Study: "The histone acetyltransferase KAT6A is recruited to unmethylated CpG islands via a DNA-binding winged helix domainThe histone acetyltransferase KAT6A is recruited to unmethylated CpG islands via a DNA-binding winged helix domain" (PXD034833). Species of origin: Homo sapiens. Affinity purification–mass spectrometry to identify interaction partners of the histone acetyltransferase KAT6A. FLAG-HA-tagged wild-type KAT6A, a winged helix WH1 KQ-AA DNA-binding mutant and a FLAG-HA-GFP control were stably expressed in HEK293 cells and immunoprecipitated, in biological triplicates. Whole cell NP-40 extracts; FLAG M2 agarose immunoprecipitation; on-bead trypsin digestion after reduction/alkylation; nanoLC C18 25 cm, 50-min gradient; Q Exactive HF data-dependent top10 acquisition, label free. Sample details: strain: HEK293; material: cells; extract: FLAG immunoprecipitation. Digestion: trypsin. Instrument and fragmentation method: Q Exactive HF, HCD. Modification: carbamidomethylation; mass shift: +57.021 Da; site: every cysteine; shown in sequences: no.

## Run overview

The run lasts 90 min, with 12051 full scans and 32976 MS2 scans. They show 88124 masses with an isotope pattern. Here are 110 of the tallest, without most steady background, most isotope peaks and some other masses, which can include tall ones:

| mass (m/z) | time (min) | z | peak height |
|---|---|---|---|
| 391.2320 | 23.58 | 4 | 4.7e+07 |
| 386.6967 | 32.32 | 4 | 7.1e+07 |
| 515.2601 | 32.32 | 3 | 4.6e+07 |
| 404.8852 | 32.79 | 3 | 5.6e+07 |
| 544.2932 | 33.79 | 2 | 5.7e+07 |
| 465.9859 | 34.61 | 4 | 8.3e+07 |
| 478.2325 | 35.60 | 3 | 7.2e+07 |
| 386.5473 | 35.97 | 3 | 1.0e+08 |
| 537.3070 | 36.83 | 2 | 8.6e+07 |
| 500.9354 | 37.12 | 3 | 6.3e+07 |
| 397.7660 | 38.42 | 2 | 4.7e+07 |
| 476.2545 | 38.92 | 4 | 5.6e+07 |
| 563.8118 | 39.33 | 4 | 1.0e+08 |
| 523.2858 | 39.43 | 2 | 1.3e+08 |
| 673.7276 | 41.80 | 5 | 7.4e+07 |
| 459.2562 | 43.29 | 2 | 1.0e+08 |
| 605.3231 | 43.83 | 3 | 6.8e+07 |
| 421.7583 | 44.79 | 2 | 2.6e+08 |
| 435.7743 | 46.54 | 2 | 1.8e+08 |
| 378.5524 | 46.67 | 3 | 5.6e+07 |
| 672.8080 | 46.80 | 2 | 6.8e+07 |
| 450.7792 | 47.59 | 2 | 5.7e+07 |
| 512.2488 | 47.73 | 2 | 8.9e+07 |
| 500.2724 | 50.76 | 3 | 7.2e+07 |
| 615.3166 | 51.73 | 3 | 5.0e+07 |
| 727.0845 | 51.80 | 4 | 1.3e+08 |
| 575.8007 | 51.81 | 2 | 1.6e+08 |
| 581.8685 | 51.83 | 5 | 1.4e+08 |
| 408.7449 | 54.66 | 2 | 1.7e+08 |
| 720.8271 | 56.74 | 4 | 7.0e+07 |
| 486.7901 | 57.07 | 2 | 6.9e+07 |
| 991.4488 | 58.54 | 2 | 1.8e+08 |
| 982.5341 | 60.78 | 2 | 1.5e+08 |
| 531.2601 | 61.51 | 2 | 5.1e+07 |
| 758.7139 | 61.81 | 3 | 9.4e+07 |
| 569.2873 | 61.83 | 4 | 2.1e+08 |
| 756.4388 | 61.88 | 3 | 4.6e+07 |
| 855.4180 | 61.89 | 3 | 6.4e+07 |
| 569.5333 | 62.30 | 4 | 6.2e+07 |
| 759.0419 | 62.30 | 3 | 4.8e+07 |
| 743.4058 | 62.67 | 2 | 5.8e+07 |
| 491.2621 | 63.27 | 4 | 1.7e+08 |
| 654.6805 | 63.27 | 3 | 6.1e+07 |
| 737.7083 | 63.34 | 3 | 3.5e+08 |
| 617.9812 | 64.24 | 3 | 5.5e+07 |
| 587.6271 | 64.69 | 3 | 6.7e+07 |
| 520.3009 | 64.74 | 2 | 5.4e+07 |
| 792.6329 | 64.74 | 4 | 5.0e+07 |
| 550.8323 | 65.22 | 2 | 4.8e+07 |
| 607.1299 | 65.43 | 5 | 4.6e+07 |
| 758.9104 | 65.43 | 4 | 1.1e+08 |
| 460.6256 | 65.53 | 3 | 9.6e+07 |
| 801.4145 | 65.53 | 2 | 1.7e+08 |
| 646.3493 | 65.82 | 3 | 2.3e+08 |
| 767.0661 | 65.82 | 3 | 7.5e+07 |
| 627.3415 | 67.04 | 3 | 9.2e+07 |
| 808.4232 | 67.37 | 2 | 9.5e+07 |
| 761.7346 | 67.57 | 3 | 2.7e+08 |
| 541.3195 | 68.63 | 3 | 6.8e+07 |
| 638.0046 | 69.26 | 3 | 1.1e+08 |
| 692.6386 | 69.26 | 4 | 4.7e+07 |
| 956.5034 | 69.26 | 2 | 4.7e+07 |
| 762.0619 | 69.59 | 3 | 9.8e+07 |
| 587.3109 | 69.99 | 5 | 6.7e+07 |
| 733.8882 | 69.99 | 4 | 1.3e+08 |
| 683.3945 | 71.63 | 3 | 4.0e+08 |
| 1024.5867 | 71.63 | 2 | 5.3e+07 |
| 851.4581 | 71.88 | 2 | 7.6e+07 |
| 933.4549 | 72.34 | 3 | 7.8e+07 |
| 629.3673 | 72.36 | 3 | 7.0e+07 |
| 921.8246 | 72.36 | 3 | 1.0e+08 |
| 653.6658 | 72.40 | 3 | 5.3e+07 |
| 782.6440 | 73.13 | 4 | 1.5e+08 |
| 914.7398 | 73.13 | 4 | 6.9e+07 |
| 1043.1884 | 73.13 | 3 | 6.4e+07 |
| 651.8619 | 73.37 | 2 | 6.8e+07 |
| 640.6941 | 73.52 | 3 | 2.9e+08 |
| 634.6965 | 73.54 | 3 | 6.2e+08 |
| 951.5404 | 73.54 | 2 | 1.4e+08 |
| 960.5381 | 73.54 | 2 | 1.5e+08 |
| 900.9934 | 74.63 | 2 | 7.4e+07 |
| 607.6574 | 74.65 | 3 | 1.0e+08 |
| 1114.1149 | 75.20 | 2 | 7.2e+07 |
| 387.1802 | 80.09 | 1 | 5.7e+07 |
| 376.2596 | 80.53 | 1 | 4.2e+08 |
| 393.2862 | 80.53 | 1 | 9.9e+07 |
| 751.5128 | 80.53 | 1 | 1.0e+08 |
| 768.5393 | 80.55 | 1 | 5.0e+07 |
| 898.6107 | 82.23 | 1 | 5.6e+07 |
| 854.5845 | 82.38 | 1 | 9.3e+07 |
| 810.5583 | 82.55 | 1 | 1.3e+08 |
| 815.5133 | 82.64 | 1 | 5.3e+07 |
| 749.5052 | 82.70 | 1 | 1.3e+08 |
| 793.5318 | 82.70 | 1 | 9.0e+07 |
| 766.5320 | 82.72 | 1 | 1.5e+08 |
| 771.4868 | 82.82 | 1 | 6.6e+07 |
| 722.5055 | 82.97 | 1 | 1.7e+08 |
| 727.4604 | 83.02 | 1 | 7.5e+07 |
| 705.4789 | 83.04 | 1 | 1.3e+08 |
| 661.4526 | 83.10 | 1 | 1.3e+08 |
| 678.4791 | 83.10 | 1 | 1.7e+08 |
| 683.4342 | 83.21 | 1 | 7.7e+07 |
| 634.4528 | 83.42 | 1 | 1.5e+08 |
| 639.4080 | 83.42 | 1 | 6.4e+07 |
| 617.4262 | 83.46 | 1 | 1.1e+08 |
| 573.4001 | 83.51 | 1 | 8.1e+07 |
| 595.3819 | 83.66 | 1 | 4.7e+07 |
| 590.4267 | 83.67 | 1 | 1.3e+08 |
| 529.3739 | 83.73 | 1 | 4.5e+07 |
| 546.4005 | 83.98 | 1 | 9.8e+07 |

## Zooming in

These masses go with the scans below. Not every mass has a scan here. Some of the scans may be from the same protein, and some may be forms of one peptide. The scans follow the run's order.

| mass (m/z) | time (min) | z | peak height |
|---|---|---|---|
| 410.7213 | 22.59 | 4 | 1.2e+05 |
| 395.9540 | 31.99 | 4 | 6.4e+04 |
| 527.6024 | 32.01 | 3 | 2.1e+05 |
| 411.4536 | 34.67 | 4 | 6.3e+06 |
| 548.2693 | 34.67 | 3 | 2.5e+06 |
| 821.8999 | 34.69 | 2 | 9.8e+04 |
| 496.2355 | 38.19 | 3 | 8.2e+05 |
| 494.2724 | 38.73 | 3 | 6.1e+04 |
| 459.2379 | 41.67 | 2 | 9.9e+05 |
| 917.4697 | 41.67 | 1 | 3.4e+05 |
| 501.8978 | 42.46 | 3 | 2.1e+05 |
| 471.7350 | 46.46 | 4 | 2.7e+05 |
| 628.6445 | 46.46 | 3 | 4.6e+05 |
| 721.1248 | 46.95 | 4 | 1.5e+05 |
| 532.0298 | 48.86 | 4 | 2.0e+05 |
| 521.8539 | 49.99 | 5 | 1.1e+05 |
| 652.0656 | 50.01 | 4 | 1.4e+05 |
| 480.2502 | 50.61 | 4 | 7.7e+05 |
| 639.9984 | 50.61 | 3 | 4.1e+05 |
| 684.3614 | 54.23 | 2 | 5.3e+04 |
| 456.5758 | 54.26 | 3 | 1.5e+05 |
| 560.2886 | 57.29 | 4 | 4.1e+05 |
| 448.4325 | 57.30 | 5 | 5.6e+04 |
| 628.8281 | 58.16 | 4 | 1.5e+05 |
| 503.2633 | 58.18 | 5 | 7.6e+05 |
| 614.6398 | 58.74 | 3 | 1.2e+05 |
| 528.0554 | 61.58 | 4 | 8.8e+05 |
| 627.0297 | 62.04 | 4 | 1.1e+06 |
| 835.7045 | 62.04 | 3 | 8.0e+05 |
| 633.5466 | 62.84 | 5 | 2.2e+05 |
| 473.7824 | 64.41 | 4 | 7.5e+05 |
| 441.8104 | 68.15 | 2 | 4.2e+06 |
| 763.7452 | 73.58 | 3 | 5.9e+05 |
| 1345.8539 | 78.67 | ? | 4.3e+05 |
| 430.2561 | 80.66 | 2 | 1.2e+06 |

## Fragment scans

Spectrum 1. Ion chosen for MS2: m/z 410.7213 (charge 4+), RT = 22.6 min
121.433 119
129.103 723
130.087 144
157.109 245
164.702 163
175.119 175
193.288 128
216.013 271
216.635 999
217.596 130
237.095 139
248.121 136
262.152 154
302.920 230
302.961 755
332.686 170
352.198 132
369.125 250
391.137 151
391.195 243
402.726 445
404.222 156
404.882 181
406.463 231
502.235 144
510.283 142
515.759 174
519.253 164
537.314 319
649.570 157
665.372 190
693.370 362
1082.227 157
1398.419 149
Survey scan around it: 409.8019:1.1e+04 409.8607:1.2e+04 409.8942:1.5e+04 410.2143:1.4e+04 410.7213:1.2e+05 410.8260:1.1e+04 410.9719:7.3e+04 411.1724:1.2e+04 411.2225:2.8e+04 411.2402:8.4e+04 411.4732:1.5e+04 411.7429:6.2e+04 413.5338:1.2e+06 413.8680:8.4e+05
Fragment matches:
b2 2+ 157.109
y1 175.119
y2 262.152
b5 2+ 332.686
y3 391.195
y10 3+ 404.882
precursor-NH3 4+ 406.463
b4-NH3 510.283
y4 519.253
Interpretation: RRDVHLSKEQESR, probability 0.99
Protein: Protein polybromo-1 (PBRM1, Q86U86)

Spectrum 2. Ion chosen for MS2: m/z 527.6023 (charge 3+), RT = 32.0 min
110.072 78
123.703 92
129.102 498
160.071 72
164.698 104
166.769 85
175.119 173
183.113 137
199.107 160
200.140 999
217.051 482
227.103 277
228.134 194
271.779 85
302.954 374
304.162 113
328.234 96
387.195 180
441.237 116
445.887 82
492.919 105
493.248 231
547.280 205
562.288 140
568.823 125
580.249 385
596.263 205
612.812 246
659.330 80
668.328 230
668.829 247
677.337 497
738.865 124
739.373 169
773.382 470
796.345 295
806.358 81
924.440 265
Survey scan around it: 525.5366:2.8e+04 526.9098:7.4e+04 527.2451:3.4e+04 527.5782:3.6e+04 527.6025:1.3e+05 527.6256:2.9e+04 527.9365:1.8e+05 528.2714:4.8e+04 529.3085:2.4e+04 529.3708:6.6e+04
Fragment matches:
y1 175.119
a2 200.140
b2 228.134
y2 304.162
internal AKK 328.234
y9 2+ 562.288
y4 596.263
y10 2+ 612.812
y11-H2O 2+ 668.328
y11-NH3 2+ 668.829
y11 2+ 677.337
y6 796.345
y7 924.440
Interpretation: NLETAKKAEYEER, probability 0.99
Protein: Protein polybromo-1 (PBRM1, Q86U86)

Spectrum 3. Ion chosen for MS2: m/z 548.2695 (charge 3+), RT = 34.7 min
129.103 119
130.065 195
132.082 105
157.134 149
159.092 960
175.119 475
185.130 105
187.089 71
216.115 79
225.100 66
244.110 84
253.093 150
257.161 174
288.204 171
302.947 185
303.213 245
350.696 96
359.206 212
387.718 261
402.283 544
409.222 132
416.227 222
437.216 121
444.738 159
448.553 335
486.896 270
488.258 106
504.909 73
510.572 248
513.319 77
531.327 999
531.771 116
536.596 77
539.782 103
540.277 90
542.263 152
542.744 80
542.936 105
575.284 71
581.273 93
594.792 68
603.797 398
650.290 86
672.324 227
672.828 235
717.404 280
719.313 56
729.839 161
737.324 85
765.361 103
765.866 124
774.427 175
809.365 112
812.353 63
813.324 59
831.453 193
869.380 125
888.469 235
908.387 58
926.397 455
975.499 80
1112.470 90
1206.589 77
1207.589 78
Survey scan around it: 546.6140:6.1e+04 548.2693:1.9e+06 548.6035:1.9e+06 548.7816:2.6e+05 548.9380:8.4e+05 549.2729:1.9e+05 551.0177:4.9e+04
Fragment matches:
a2 157.134
imm(W) 159.092
y1 175.119
b2 185.130
internal GW-CO 216.115
internal DH-CO 225.100
internal GW 244.110
internal DH 253.093
y4-H2O 2+ 257.161
y2 303.213
y5-NH3 2+ 350.696
y5 2+ 359.206
y6 2+ 387.718
y3 402.283
a4 409.222
y7 2+ 416.227
b4 437.216
y8 2+ 444.738
y13 3+ 448.553
y14 3+ 486.896
y9 2+ 488.258
y15 3+ 510.572
y4-H2O 513.319
y4 531.327
y10 2+ 531.771
precursor-H2O 3+ 542.263
y11 2+ 575.284
b6 581.273
y12-H2O 2+ 594.792
y12 2+ 603.797
b7-H2O 650.290
y13 2+ 672.324
y13 2+ isotope 672.828
y5 717.404
y14 2+ 729.839
b8-H2O 737.324
y15 2+ 765.361
y15 2+ isotope 765.866
y6 774.427
b9 812.353
y7 831.453
b10 869.380
y8 888.469
b11-H2O 908.387
b11 926.397
y9 975.499
b12 1112.470
y12 1206.589
y12 isotope 1207.589
Interpretation: LADHGSSSGGGWEVKR, probability 0.99
Protein: Isoform 5 of RNA-binding protein 10 (RBM10, P98175-5)

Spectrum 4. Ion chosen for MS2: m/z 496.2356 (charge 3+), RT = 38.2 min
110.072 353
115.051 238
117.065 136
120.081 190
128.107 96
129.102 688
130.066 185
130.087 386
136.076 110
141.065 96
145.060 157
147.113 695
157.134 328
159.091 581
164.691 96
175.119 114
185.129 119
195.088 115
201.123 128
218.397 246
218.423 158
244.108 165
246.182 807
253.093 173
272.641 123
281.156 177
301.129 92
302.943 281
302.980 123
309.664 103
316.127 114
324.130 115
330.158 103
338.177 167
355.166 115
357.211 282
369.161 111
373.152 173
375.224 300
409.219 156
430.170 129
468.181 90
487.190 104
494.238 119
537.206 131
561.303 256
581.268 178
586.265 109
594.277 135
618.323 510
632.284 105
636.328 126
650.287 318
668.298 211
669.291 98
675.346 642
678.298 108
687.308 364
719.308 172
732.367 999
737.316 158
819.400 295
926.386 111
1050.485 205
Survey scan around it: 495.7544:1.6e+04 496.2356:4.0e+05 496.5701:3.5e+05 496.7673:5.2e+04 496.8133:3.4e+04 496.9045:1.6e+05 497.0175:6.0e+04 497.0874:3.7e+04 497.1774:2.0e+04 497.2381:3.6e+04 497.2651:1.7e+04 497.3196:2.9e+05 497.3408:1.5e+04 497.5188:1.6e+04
Against scan 3, this peptide measures about 156.10 Da lighter. Shared peaks include scan 3's b2 and b6. Moved by the same mass, divided by the ion's charge: that scan's y2 to 147.113 (y1 here), y3 to 246.182 (y2 here), y4 to 375.224 (y3 here), y5 to 561.303 (y4 here), y5 2+ to 281.156 (y4 2+ here).
Fragment matches:
imm(H) 110.072
internal GG 115.051
internal GS-CO 117.065
y1-H2O 129.102
y1-NH3 130.087
internal GS 145.060
y1 147.113
a2 157.134
imm(W) 159.091
b2 185.129
internal HG 195.088
internal GW 244.108
y2 246.182
internal DH 253.093
y4-NH3 2+ 272.641
y4 2+ 281.156
internal GGW 301.129
y5 2+ 309.664
internal WE 316.127
internal ADH 324.130
y6 2+ 338.177
y3-H2O 357.211
b8-H2O 2+ 369.161
internal GWE 373.152
y3 375.224
internal GGWE 430.170
b5 494.238
y4 561.303
b6 581.268
y12 2+ 594.277
y5 618.323
b7-H2O 650.287
b7 668.298
y6 675.346
y14-H2O 2+ 678.298
y14 2+ 687.308
y7 732.367
b8-H2O 737.316
y8 819.400
y11 1050.485
Interpretation: LADHGSSSGGGWEVK, probability 0.99
Protein: Isoform 5 of RNA-binding protein 10 (RBM10, P98175-5)

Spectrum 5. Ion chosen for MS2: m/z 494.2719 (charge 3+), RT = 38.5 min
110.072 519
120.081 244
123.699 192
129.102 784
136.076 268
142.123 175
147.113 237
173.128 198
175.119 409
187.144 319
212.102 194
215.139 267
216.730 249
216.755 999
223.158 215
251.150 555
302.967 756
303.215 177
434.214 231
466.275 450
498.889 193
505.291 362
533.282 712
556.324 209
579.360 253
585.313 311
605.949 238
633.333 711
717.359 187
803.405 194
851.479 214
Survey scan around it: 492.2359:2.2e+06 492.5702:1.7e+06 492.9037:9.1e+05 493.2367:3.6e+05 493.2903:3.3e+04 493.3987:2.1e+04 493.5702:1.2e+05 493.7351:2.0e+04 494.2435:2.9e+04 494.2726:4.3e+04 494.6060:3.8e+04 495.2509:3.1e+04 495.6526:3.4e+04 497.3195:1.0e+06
Fragment matches:
imm(Y) 136.076
y1 175.119
y2 303.215
b3 434.214
y3 466.275
a4 505.291
b4 533.282
y4 579.360
y7 851.479
Interpretation: RYNVPNSAIYKR, probability 0.99
Protein: Protein polybromo-1 (PBRM1, Q86U86)

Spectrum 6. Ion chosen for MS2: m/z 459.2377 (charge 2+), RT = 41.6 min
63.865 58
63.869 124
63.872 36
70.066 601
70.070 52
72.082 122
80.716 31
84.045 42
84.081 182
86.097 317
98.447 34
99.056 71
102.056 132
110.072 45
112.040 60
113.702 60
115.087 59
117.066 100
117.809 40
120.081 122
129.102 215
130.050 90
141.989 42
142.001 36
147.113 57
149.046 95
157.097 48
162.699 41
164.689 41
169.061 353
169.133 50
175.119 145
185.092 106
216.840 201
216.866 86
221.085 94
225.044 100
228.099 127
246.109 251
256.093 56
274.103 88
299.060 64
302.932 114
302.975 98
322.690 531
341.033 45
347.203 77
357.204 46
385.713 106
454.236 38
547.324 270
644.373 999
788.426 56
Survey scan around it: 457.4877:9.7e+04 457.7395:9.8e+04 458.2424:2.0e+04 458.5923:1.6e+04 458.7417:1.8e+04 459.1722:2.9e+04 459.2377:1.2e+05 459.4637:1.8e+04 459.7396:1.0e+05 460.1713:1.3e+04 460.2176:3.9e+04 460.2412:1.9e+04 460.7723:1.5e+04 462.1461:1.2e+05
Fragment matches:
imm(P) 70.066
imm(L/I) 86.097
a1 102.056
b1 130.050
internal SP-CO 157.097
b2-H2O 169.061
y1 175.119
internal SP 185.092
a3 246.109
b3-H2O 256.093
b3 274.103
y6 2+ 322.690
y3 347.203
y7-H2O 2+ 357.204
y8-H2O 2+ 385.713
y5 547.324
y6 644.373
y8 788.426
Interpretation: [Acetyl]-SGSPSLTAR, probability 0.98
Protein: Isoform 5 of RNA-binding protein 10 (RBM10, P98175-5)

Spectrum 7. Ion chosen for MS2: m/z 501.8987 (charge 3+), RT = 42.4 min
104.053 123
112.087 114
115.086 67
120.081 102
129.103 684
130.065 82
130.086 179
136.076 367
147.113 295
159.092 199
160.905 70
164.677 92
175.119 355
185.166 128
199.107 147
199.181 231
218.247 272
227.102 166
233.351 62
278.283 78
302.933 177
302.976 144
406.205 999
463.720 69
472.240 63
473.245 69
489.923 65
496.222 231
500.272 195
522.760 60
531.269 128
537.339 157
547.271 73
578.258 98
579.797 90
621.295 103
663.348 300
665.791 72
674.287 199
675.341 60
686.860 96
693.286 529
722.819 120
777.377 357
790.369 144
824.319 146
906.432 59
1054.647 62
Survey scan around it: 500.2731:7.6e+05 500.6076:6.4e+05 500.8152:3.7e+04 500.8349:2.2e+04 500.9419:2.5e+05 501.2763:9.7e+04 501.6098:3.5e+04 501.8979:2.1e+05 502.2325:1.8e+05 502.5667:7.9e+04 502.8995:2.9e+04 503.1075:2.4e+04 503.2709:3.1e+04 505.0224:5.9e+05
Fragment matches:
imm(M) 104.053
imm(R-NH3) 112.087
imm(Y) 136.076
imm(W) 159.092
y1 175.119
y5 2+ 406.205
y6 2+ 463.720
precursor-NH3 3+ 496.222
y3-NH3 500.272
b4 578.258
y9-NH3 2+ 665.791
y9 2+ 674.287
b5 693.286
b6 824.319
Interpretation: RYEEDMYWRR, probability 0.99
Protein: Zinc finger RNA-binding protein (ZFR, Q96KR1)

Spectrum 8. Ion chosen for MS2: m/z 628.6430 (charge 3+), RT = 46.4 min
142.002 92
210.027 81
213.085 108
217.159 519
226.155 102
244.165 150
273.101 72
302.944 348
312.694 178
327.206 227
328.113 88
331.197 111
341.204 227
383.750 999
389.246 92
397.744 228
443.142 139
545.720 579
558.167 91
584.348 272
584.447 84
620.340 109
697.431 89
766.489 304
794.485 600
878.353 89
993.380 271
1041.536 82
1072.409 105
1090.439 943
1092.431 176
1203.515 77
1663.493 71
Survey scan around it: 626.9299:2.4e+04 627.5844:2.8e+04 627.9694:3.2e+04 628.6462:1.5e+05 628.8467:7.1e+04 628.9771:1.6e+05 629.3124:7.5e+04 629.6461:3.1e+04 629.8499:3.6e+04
Fragment matches:
internal PD 213.085
y2-H2O 226.155
y2 244.165
internal PDD 328.113
y3 331.197
b6 2+ 341.204
b7 2+ 397.744
internal PDDD 443.142
y10 2+ 545.720
internal PDDDD 558.167
b5 584.348
a7 766.489
b7 794.485
y8 878.353
y9 993.380
y10 1090.439
y11 1203.515
Interpretation: RKELGPLPDDDDMASPK, probability 0.90
Protein: Protein polybromo-1 (PBRM1, Q86U86)

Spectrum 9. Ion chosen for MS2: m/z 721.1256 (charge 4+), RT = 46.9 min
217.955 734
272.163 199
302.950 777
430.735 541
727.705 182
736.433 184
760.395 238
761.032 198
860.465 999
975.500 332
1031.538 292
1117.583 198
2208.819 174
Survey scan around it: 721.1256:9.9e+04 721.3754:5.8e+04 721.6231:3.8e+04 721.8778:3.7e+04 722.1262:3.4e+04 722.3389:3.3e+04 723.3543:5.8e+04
Fragment matches:
b3 272.163
y8 2+ 430.735
y8 860.465
y20 2+ 1031.538
y11 1117.583
Interpretation: GLTTTGNSSLNSTSNTKVSAVPTNMAAKK picked at isotope +1, probability 0.55
Protein: Zinc finger RNA-binding protein (ZFR, Q96KR1), if the peptide is right

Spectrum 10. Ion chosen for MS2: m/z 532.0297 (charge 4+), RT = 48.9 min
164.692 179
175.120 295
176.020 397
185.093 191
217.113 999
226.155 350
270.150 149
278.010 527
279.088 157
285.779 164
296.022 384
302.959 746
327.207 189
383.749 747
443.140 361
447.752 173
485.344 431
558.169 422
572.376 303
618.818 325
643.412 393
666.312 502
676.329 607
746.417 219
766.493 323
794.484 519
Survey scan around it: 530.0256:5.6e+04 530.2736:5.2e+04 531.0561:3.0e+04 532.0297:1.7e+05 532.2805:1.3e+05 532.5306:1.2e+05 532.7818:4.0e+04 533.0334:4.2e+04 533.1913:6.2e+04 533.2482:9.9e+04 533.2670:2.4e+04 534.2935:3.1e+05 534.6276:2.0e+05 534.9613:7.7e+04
Against scan 8, this peptide measures about 241.18 Da heavier. Shared peaks include scan 8's b7. Shifted by that mass, divided by the ion's charge: that scan's y2 to 485.344 (y4 here), y3 to 572.376 (y5 here), y10 2+ to 666.312 (y12 2+ here).
Fragment matches:
internal PDDD 443.140
y4 485.344
internal PDDDD 558.169
y5 572.376
b11 2+ 618.818
y6 643.412
y12 2+ 666.312
b12 2+ 676.329
a7 766.493
b7 794.484
Interpretation: RKELGPLPDDDDMASPKLK, probability 0.90
Protein: Protein polybromo-1 (PBRM1, Q86U86)

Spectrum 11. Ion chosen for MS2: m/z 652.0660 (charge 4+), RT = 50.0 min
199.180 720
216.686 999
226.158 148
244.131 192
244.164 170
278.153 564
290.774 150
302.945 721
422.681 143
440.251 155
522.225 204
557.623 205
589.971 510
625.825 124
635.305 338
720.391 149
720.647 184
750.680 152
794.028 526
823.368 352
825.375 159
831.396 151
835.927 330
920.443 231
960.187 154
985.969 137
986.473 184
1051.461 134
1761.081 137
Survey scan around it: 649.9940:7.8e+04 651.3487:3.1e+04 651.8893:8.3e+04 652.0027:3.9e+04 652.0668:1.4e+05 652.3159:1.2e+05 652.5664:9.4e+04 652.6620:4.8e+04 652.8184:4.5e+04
Fragment matches:
a2 199.180
y2 278.153
y4 522.225
y5 635.305
b6 720.391
y19 3+ 750.680
y7 823.368
y21 3+ 831.396
b16 2+ 920.443
b17 2+ 985.969
b17 2+ isotope 986.473
Interpretation: IIEHNIRNDKYAGEEGMIEDMK, probability 0.90
Protein: Protein polybromo-1 (PBRM1, Q86U86)

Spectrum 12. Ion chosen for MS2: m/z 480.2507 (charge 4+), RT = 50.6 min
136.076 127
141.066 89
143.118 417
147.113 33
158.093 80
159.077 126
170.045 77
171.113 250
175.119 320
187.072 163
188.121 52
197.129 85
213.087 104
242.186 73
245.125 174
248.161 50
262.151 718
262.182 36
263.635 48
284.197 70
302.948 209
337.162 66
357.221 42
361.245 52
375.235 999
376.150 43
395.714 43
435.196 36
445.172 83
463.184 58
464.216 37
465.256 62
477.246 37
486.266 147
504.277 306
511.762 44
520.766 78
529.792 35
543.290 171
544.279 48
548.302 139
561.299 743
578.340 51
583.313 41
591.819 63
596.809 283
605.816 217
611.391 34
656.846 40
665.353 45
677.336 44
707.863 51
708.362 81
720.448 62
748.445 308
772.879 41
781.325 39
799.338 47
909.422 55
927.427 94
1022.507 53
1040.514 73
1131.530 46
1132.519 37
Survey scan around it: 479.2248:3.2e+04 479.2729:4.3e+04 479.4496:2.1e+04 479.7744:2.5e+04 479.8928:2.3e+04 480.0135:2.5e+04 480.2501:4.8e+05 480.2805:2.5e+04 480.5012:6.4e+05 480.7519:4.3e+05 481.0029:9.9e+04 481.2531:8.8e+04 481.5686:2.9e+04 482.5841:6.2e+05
Fragment matches:
imm(Y) 136.076
a2 143.118
y1-NH3 158.093
internal GE-CO 159.077
b2 171.113
y1 175.119
internal GE 187.072
y3 2+ 188.121
internal PD 213.087
internal IK 242.186
y2-NH3 245.125
y2 262.151
b3 284.197
internal AQH 337.162
y3-H2O 357.221
y3 375.235
internal PDY 376.150
internal PDYS 463.184
internal KAQH 465.256
y4-H2O 486.266
y4 504.277
y5-H2O 543.290
y5 561.299
b11-H2O 2+ 596.809
b11 2+ 605.816
b6 611.391
b13 2+ 707.863
y6 708.362
a7 720.448
b7 748.445
Interpretation: AVIKAQHPDYSFGELSR, probability 0.99
Protein: Protein polybromo-1 (PBRM1, Q86U86)

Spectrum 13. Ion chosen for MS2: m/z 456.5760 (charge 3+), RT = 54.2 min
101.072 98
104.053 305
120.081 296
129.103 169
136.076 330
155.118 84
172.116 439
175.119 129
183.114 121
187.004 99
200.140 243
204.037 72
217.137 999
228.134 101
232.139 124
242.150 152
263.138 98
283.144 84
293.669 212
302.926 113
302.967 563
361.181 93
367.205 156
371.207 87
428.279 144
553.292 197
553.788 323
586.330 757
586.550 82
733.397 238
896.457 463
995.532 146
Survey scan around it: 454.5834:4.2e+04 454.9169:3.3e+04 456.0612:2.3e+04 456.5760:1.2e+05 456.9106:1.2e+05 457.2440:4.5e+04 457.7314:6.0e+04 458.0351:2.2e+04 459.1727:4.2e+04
Fragment matches:
imm(Q) 101.072
imm(M) 104.053
imm(F) 120.081
imm(Y) 136.076
y1 175.119
internal QV-CO 200.140
a2 217.137
internal QV 228.134
y2 232.139
internal IQ 242.150
internal VY 263.138
y5 2+ 293.669
y3 361.181
y6 2+ 367.205
y9-H2O 2+ 553.292
y9-NH3 2+ 553.788
y5 586.330
y6 733.397
y7 896.457
y8 995.532
Interpretation: MIQVYFPKEGR, probability 0.99
Protein: Small ribosomal subunit protein mS22 (MRPS22, P82650)

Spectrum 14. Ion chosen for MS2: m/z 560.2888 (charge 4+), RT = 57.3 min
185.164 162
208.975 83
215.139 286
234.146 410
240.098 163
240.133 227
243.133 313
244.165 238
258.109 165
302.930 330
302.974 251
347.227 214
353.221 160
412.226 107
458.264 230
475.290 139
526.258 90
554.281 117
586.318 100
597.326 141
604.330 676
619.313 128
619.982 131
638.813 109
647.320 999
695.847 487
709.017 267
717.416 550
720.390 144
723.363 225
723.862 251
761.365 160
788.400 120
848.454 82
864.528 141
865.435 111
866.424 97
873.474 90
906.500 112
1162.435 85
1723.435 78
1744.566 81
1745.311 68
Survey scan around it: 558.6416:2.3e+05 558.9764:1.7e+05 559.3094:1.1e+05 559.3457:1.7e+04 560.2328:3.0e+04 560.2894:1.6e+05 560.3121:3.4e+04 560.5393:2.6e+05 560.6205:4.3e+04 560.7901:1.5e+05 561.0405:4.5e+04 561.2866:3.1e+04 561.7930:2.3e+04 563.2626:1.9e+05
Fragment matches:
a2 215.139
y2 234.146
internal EQ-H2O 240.098
b2 243.133
internal EQ 258.109
y3 347.227
y4-NH3 458.264
y4 475.290
b9 2+ 554.281
y5-H2O 586.318
y5 604.330
b11-NH3 2+ 638.813
b11 2+ 647.320
b12 2+ 695.847
y18 3+ 709.017
y6 717.416
b13 2+ 761.365
y7 848.454
b7 865.435
Interpretation: LEEKVEHLEEGPMIEQLSK, probability 0.99
Protein: Large ribosomal subunit protein mL42 (MRPL42, Q9Y6G3)

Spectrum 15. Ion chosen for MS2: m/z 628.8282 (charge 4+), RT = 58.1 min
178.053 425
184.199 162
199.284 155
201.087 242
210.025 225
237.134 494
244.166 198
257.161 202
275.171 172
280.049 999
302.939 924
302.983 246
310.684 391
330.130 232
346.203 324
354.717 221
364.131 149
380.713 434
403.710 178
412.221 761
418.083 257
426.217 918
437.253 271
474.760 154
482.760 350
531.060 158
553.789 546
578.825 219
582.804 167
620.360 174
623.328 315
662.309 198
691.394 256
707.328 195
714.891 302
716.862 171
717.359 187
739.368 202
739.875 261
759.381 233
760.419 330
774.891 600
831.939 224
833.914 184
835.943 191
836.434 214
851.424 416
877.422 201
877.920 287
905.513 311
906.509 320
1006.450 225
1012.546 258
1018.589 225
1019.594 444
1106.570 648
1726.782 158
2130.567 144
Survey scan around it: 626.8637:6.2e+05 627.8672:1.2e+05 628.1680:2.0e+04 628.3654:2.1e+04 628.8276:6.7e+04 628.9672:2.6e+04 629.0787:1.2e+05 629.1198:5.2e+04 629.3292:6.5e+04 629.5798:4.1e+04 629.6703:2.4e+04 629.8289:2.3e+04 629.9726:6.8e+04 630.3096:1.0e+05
Fragment matches:
y2-H2O 257.161
y2 275.171
b5 2+ 310.684
internal AEE 330.130
b6 2+ 346.203
b7 2+ 426.217
b8 2+ 482.760
y9 2+ 553.789
b10 2+ 582.804
b5 620.360
b6 691.394
y12 2+ 739.368
y12 2+ isotope 739.875
y6 759.381
y13 2+ 774.891
b7 851.424
y9 1106.570
Interpretation: HRLVNACLAEELPHIHAFEQK, probability 0.90
Protein: BolA-like protein 2 (BOLA2, Q9H3K6)

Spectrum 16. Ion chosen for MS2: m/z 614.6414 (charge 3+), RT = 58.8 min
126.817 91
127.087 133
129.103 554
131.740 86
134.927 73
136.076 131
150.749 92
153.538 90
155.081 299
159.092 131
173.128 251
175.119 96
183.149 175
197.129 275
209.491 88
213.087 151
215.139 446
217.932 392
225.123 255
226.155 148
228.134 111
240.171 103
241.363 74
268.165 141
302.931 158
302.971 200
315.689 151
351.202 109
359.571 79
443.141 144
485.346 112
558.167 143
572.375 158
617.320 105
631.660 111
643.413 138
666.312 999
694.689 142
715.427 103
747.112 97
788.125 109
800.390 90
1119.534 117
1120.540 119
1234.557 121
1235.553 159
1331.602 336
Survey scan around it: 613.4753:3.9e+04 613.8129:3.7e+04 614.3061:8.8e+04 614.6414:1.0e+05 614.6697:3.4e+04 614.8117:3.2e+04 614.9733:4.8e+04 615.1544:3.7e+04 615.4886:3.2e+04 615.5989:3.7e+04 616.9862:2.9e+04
Fragment matches:
y1-H2O 129.103
a2 215.139
b2-H2O 225.123
internal LGP 268.165
internal PDDD 443.141
y4 485.346
internal PDDDD 558.167
y5 572.375
y6 643.413
y12 2+ 666.312
y10 1119.534
y10 isotope 1120.540
y11 1234.557
y11 isotope 1235.553
y12 1331.602
Interpretation: ELGPLPDDDDMASPKLK picked at isotope +1, probability 0.90
Protein: Protein polybromo-1 (PBRM1, Q86U86)

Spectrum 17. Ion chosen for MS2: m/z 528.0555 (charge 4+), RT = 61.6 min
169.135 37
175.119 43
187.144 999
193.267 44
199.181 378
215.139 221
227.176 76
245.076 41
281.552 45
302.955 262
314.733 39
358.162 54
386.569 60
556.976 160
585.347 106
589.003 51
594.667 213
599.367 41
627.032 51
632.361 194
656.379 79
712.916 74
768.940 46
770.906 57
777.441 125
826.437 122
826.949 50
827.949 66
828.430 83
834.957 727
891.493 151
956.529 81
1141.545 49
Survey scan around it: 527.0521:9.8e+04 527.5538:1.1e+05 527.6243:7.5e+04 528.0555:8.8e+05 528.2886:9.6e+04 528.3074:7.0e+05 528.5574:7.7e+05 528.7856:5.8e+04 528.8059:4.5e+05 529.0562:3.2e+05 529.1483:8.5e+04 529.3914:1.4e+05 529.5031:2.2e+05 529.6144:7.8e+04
Fragment matches:
a2 187.144
internal LL-CO 199.181
b2 215.139
internal LL 227.176
internal DE 245.076
internal IDE 358.162
y14 3+ 556.976
y5 585.347
y15 3+ 594.667
y16 3+ 632.361
y11 2+ 656.379
y12 2+ 712.916
y13 2+ 777.441
y14-NH3 2+ 826.437
y7 828.430
y14 2+ 834.957
y15 2+ 891.493
y8 956.529
Interpretation: TLLIDELNKLKNEGPQRK, probability 0.99
Protein: Anillin (ANLN, Q9NQW6)

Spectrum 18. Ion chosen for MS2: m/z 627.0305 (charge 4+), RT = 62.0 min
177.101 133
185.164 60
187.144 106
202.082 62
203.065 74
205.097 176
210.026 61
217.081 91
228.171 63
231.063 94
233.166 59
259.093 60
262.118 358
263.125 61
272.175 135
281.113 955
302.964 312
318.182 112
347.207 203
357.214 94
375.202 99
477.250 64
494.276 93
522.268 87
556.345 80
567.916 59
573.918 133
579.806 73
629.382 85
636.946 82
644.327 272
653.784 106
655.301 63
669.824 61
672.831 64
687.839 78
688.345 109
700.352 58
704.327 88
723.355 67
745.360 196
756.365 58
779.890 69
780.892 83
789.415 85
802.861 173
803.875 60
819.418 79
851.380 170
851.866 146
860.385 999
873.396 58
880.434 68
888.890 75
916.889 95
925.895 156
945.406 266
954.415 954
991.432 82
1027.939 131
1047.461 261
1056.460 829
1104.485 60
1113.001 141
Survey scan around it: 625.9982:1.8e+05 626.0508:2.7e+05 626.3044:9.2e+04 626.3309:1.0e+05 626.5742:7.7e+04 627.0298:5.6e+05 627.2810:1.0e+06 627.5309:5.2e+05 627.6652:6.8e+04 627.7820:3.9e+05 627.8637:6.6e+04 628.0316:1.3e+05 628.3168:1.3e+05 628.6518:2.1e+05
Fragment matches:
internal GF-CO 177.101
internal SD 203.065
internal GF 205.097
internal ES 217.081
b2 228.171
internal DD 231.063
internal EE 259.093
internal GFG 262.118
y2 281.113
internal FGL 318.182
b3 357.214
internal GFGL 375.202
b5 556.345
b15 3+ 573.918
b10 2+ 579.806
b11 2+ 644.327
y6 655.301
b12 2+ 687.839
b12 2+ isotope 688.345
b13 2+ 745.360
b14 2+ 802.861
b15-H2O 2+ 851.380
b15-NH3 2+ 851.866
b15 2+ 860.385
b16-H2O 2+ 916.889
b16 2+ 925.895
b17-H2O 2+ 945.406
b17 2+ 954.415
b18 2+ 1027.939
b19-H2O 2+ 1047.461
b19 2+ 1056.460
b20-NH3 2+ 1104.485
b20 2+ 1113.001
Interpretation: KVEAKKEESEESDDDMGFGLFD, probability 0.99
Protein: Large ribosomal subunit protein P1 (RPLP1, P05386)

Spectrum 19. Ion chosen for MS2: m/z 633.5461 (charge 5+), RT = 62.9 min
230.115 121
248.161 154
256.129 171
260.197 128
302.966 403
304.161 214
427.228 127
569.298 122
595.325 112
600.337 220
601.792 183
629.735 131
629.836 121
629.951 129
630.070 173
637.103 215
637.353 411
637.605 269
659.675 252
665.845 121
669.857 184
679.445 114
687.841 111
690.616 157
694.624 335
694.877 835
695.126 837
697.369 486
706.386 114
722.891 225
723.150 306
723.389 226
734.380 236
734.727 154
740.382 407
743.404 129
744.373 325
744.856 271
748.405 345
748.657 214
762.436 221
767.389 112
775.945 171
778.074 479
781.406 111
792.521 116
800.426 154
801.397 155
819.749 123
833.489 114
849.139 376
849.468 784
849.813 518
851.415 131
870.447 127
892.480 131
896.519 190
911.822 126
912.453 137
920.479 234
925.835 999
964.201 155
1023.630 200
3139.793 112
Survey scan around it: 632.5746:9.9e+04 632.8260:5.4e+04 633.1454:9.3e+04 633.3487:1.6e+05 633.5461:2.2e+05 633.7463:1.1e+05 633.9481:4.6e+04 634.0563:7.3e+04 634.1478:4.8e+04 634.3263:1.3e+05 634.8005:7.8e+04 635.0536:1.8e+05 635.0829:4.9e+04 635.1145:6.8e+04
Fragment matches:
b3-H2O 256.129
y2 260.197
b8-NH3 2+ 427.228
precursor-NH3 5+ 629.735
y7 762.436
y13 2+ 775.945
y22 3+ 849.139
y22 3+ isotope 849.468
y8-NH3 892.480
y15 2+ 896.519
y24 3+ 925.835
Interpretation: TATITEPRGNEEAQIFRPLKFNTTSVIK picked at isotope +2, probability 0.60
Protein: 116 kDa U5 small nuclear ribonucleoprotein component (EFTUD2, Q15029), if the peptide is right

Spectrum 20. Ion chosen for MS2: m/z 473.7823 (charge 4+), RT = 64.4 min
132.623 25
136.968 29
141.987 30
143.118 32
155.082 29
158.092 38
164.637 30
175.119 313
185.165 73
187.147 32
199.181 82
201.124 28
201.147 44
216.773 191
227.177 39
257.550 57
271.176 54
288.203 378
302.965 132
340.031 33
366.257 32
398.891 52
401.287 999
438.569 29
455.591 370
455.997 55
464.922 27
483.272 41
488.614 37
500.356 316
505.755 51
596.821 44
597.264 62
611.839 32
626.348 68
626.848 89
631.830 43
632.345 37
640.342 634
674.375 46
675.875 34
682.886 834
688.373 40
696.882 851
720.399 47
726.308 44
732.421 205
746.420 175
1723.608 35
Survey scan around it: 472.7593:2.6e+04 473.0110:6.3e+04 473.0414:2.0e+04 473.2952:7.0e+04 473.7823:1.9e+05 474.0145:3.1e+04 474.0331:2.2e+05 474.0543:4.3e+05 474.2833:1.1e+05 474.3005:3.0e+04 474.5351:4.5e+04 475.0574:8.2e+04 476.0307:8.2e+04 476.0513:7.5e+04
Fragment matches:
a2 155.082
y1-NH3 158.092
y1 175.119
internal LL-CO 199.181
y3 2+ 201.147
internal LL 227.177
y2-NH3 271.176
y2 288.203
y3 401.287
b12 3+ 464.922
y4 500.356
b8 2+ 505.755
b5 597.264
b10 2+ 611.839
b11-NH3 2+ 631.830
b11 2+ 640.342
b12-NH3 2+ 688.373
b12 2+ 696.882
b6 726.308
b13 2+ 746.420
Interpretation: [Gln->pyro-Glu]-QAEREEKRVLGLVLLR, probability 0.99
Protein: Small nuclear ribonucleoprotein-associated proteins B and B' (SNRPB, P14678)

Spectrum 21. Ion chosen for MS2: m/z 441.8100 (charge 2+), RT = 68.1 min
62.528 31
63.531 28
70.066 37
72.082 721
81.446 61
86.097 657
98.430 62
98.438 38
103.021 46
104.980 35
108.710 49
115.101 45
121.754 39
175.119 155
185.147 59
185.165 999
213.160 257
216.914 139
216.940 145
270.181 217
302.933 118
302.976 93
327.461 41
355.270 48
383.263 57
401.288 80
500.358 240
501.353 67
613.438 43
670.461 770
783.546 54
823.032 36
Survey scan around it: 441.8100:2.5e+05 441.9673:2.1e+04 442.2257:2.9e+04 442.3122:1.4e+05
Compared with scan 20, the neutral mass is about 1009.49 Da lighter. Recurring here: scan 20's y1, y3 and y4.
Fragment matches:
imm(V) 72.082
imm(L/I) 86.097
y1 175.119
a2 185.165
b2 213.160
b3 270.181
a4 355.270
b4 383.263
y3 401.288
y4 500.358
y5 613.438
y6 670.461
y7 783.546
Interpretation: VLGLVLLR, probability 0.99
Protein: Small nuclear ribonucleoprotein-associated proteins B and B' (SNRPB, P14678) (or a close relative)

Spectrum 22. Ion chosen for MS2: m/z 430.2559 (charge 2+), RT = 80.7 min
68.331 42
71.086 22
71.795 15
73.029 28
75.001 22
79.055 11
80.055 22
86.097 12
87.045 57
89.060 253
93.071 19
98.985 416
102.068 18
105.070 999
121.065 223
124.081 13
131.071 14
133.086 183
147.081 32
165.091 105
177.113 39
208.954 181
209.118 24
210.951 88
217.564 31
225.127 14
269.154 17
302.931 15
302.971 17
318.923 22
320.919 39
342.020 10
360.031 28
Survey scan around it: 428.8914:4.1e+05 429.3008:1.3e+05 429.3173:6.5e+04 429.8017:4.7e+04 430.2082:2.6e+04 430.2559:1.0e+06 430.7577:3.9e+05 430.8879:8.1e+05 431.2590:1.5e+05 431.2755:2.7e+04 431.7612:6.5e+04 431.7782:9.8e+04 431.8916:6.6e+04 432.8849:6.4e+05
Fragment matches: no assignments
Interpretation: unassigned

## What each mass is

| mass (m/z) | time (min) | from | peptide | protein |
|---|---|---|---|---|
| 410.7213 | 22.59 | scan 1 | RRDVHLSKEQESR | PBRM1 |
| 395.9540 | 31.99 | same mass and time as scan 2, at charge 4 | NLETAKKAEYEER | PBRM1 |
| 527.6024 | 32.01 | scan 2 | NLETAKKAEYEER | PBRM1 |
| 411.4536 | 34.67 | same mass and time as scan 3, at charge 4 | LADHGSSSGGGWEVKR | RBM10 |
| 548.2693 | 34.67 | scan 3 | LADHGSSSGGGWEVKR | RBM10 |
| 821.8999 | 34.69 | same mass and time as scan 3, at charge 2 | LADHGSSSGGGWEVKR | RBM10 |
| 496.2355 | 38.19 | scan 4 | LADHGSSSGGGWEVK | RBM10 |
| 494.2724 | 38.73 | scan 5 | RYNVPNSAIYKR | PBRM1 |
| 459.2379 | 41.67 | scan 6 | [Acetyl]-SGSPSLTAR | RBM10 |
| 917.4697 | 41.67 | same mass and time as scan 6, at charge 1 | [Acetyl]-SGSPSLTAR | RBM10 |
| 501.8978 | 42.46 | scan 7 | RYEEDMYWRR | ZFR |
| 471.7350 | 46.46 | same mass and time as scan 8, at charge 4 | RKELGPLPDDDDMASPK | PBRM1 |
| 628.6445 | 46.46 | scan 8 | RKELGPLPDDDDMASPK | PBRM1 |
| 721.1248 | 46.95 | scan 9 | GLTTTGNSSLNSTSNTKVSAVPTNMAAKK picked at isotope +1 (uncertain) | ZFR, if the peptide is right |
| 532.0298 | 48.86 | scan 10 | RKELGPLPDDDDMASPKLK | PBRM1 |
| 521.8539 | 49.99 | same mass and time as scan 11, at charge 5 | IIEHNIRNDKYAGEEGMIEDMK | PBRM1 |
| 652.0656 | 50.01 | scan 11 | IIEHNIRNDKYAGEEGMIEDMK | PBRM1 |
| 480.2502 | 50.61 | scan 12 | AVIKAQHPDYSFGELSR | PBRM1 |
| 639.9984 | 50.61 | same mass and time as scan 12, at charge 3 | AVIKAQHPDYSFGELSR | PBRM1 |
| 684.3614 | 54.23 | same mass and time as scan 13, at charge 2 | MIQVYFPKEGR | MRPS22 |
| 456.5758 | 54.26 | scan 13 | MIQVYFPKEGR | MRPS22 |
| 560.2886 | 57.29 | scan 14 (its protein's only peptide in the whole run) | LEEKVEHLEEGPMIEQLSK | MRPL42 (rests on one peptide) |
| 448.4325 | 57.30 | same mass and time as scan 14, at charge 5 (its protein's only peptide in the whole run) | LEEKVEHLEEGPMIEQLSK | MRPL42 (rests on one peptide) |
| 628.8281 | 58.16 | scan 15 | HRLVNACLAEELPHIHAFEQK | BOLA2 |
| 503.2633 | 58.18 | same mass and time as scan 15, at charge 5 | HRLVNACLAEELPHIHAFEQK | BOLA2 |
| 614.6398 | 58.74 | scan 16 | ELGPLPDDDDMASPKLK picked at isotope +1 | PBRM1 |
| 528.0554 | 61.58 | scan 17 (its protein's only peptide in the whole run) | TLLIDELNKLKNEGPQRK | ANLN (rests on one peptide) |
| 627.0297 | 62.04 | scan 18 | KVEAKKEESEESDDDMGFGLFD | RPLP1 |
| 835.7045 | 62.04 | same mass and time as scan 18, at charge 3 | KVEAKKEESEESDDDMGFGLFD | RPLP1 |
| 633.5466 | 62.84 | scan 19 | TATITEPRGNEEAQIFRPLKFNTTSVIK picked at isotope +2 (uncertain) | EFTUD2, if the peptide is right |
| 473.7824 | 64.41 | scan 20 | [Gln->pyro-Glu]-QAEREEKRVLGLVLLR | SNRPB |
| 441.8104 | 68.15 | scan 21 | VLGLVLLR | SNRPB (or a close relative) |
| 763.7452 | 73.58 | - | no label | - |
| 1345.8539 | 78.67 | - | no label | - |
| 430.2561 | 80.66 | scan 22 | no label | - |

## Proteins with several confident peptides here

- Scans 1, 2, 5, 8, 10, 11, 12 and 16: 8 peptides of Protein polybromo-1 (PBRM1, Q86U86). These scans cover residues 461-472, 570-591, 622-640, 1395-1411, 1419-1431 and 1635-1647 of its 1689 residues.
- Scans 3, 4 and 6: 3 peptides of Isoform 5 of RNA-binding protein 10 (RBM10, P98175-5). These scans cover residues 2-10 and 33-48 of its 995 residues.
- Scans 20 and 21: 2 peptides of Small nuclear ribonucleoprotein-associated proteins B and B' (SNRPB, P14678). These scans cover residues 58-73 of its 240 residues. 1 of the peptides could also come from a close relative.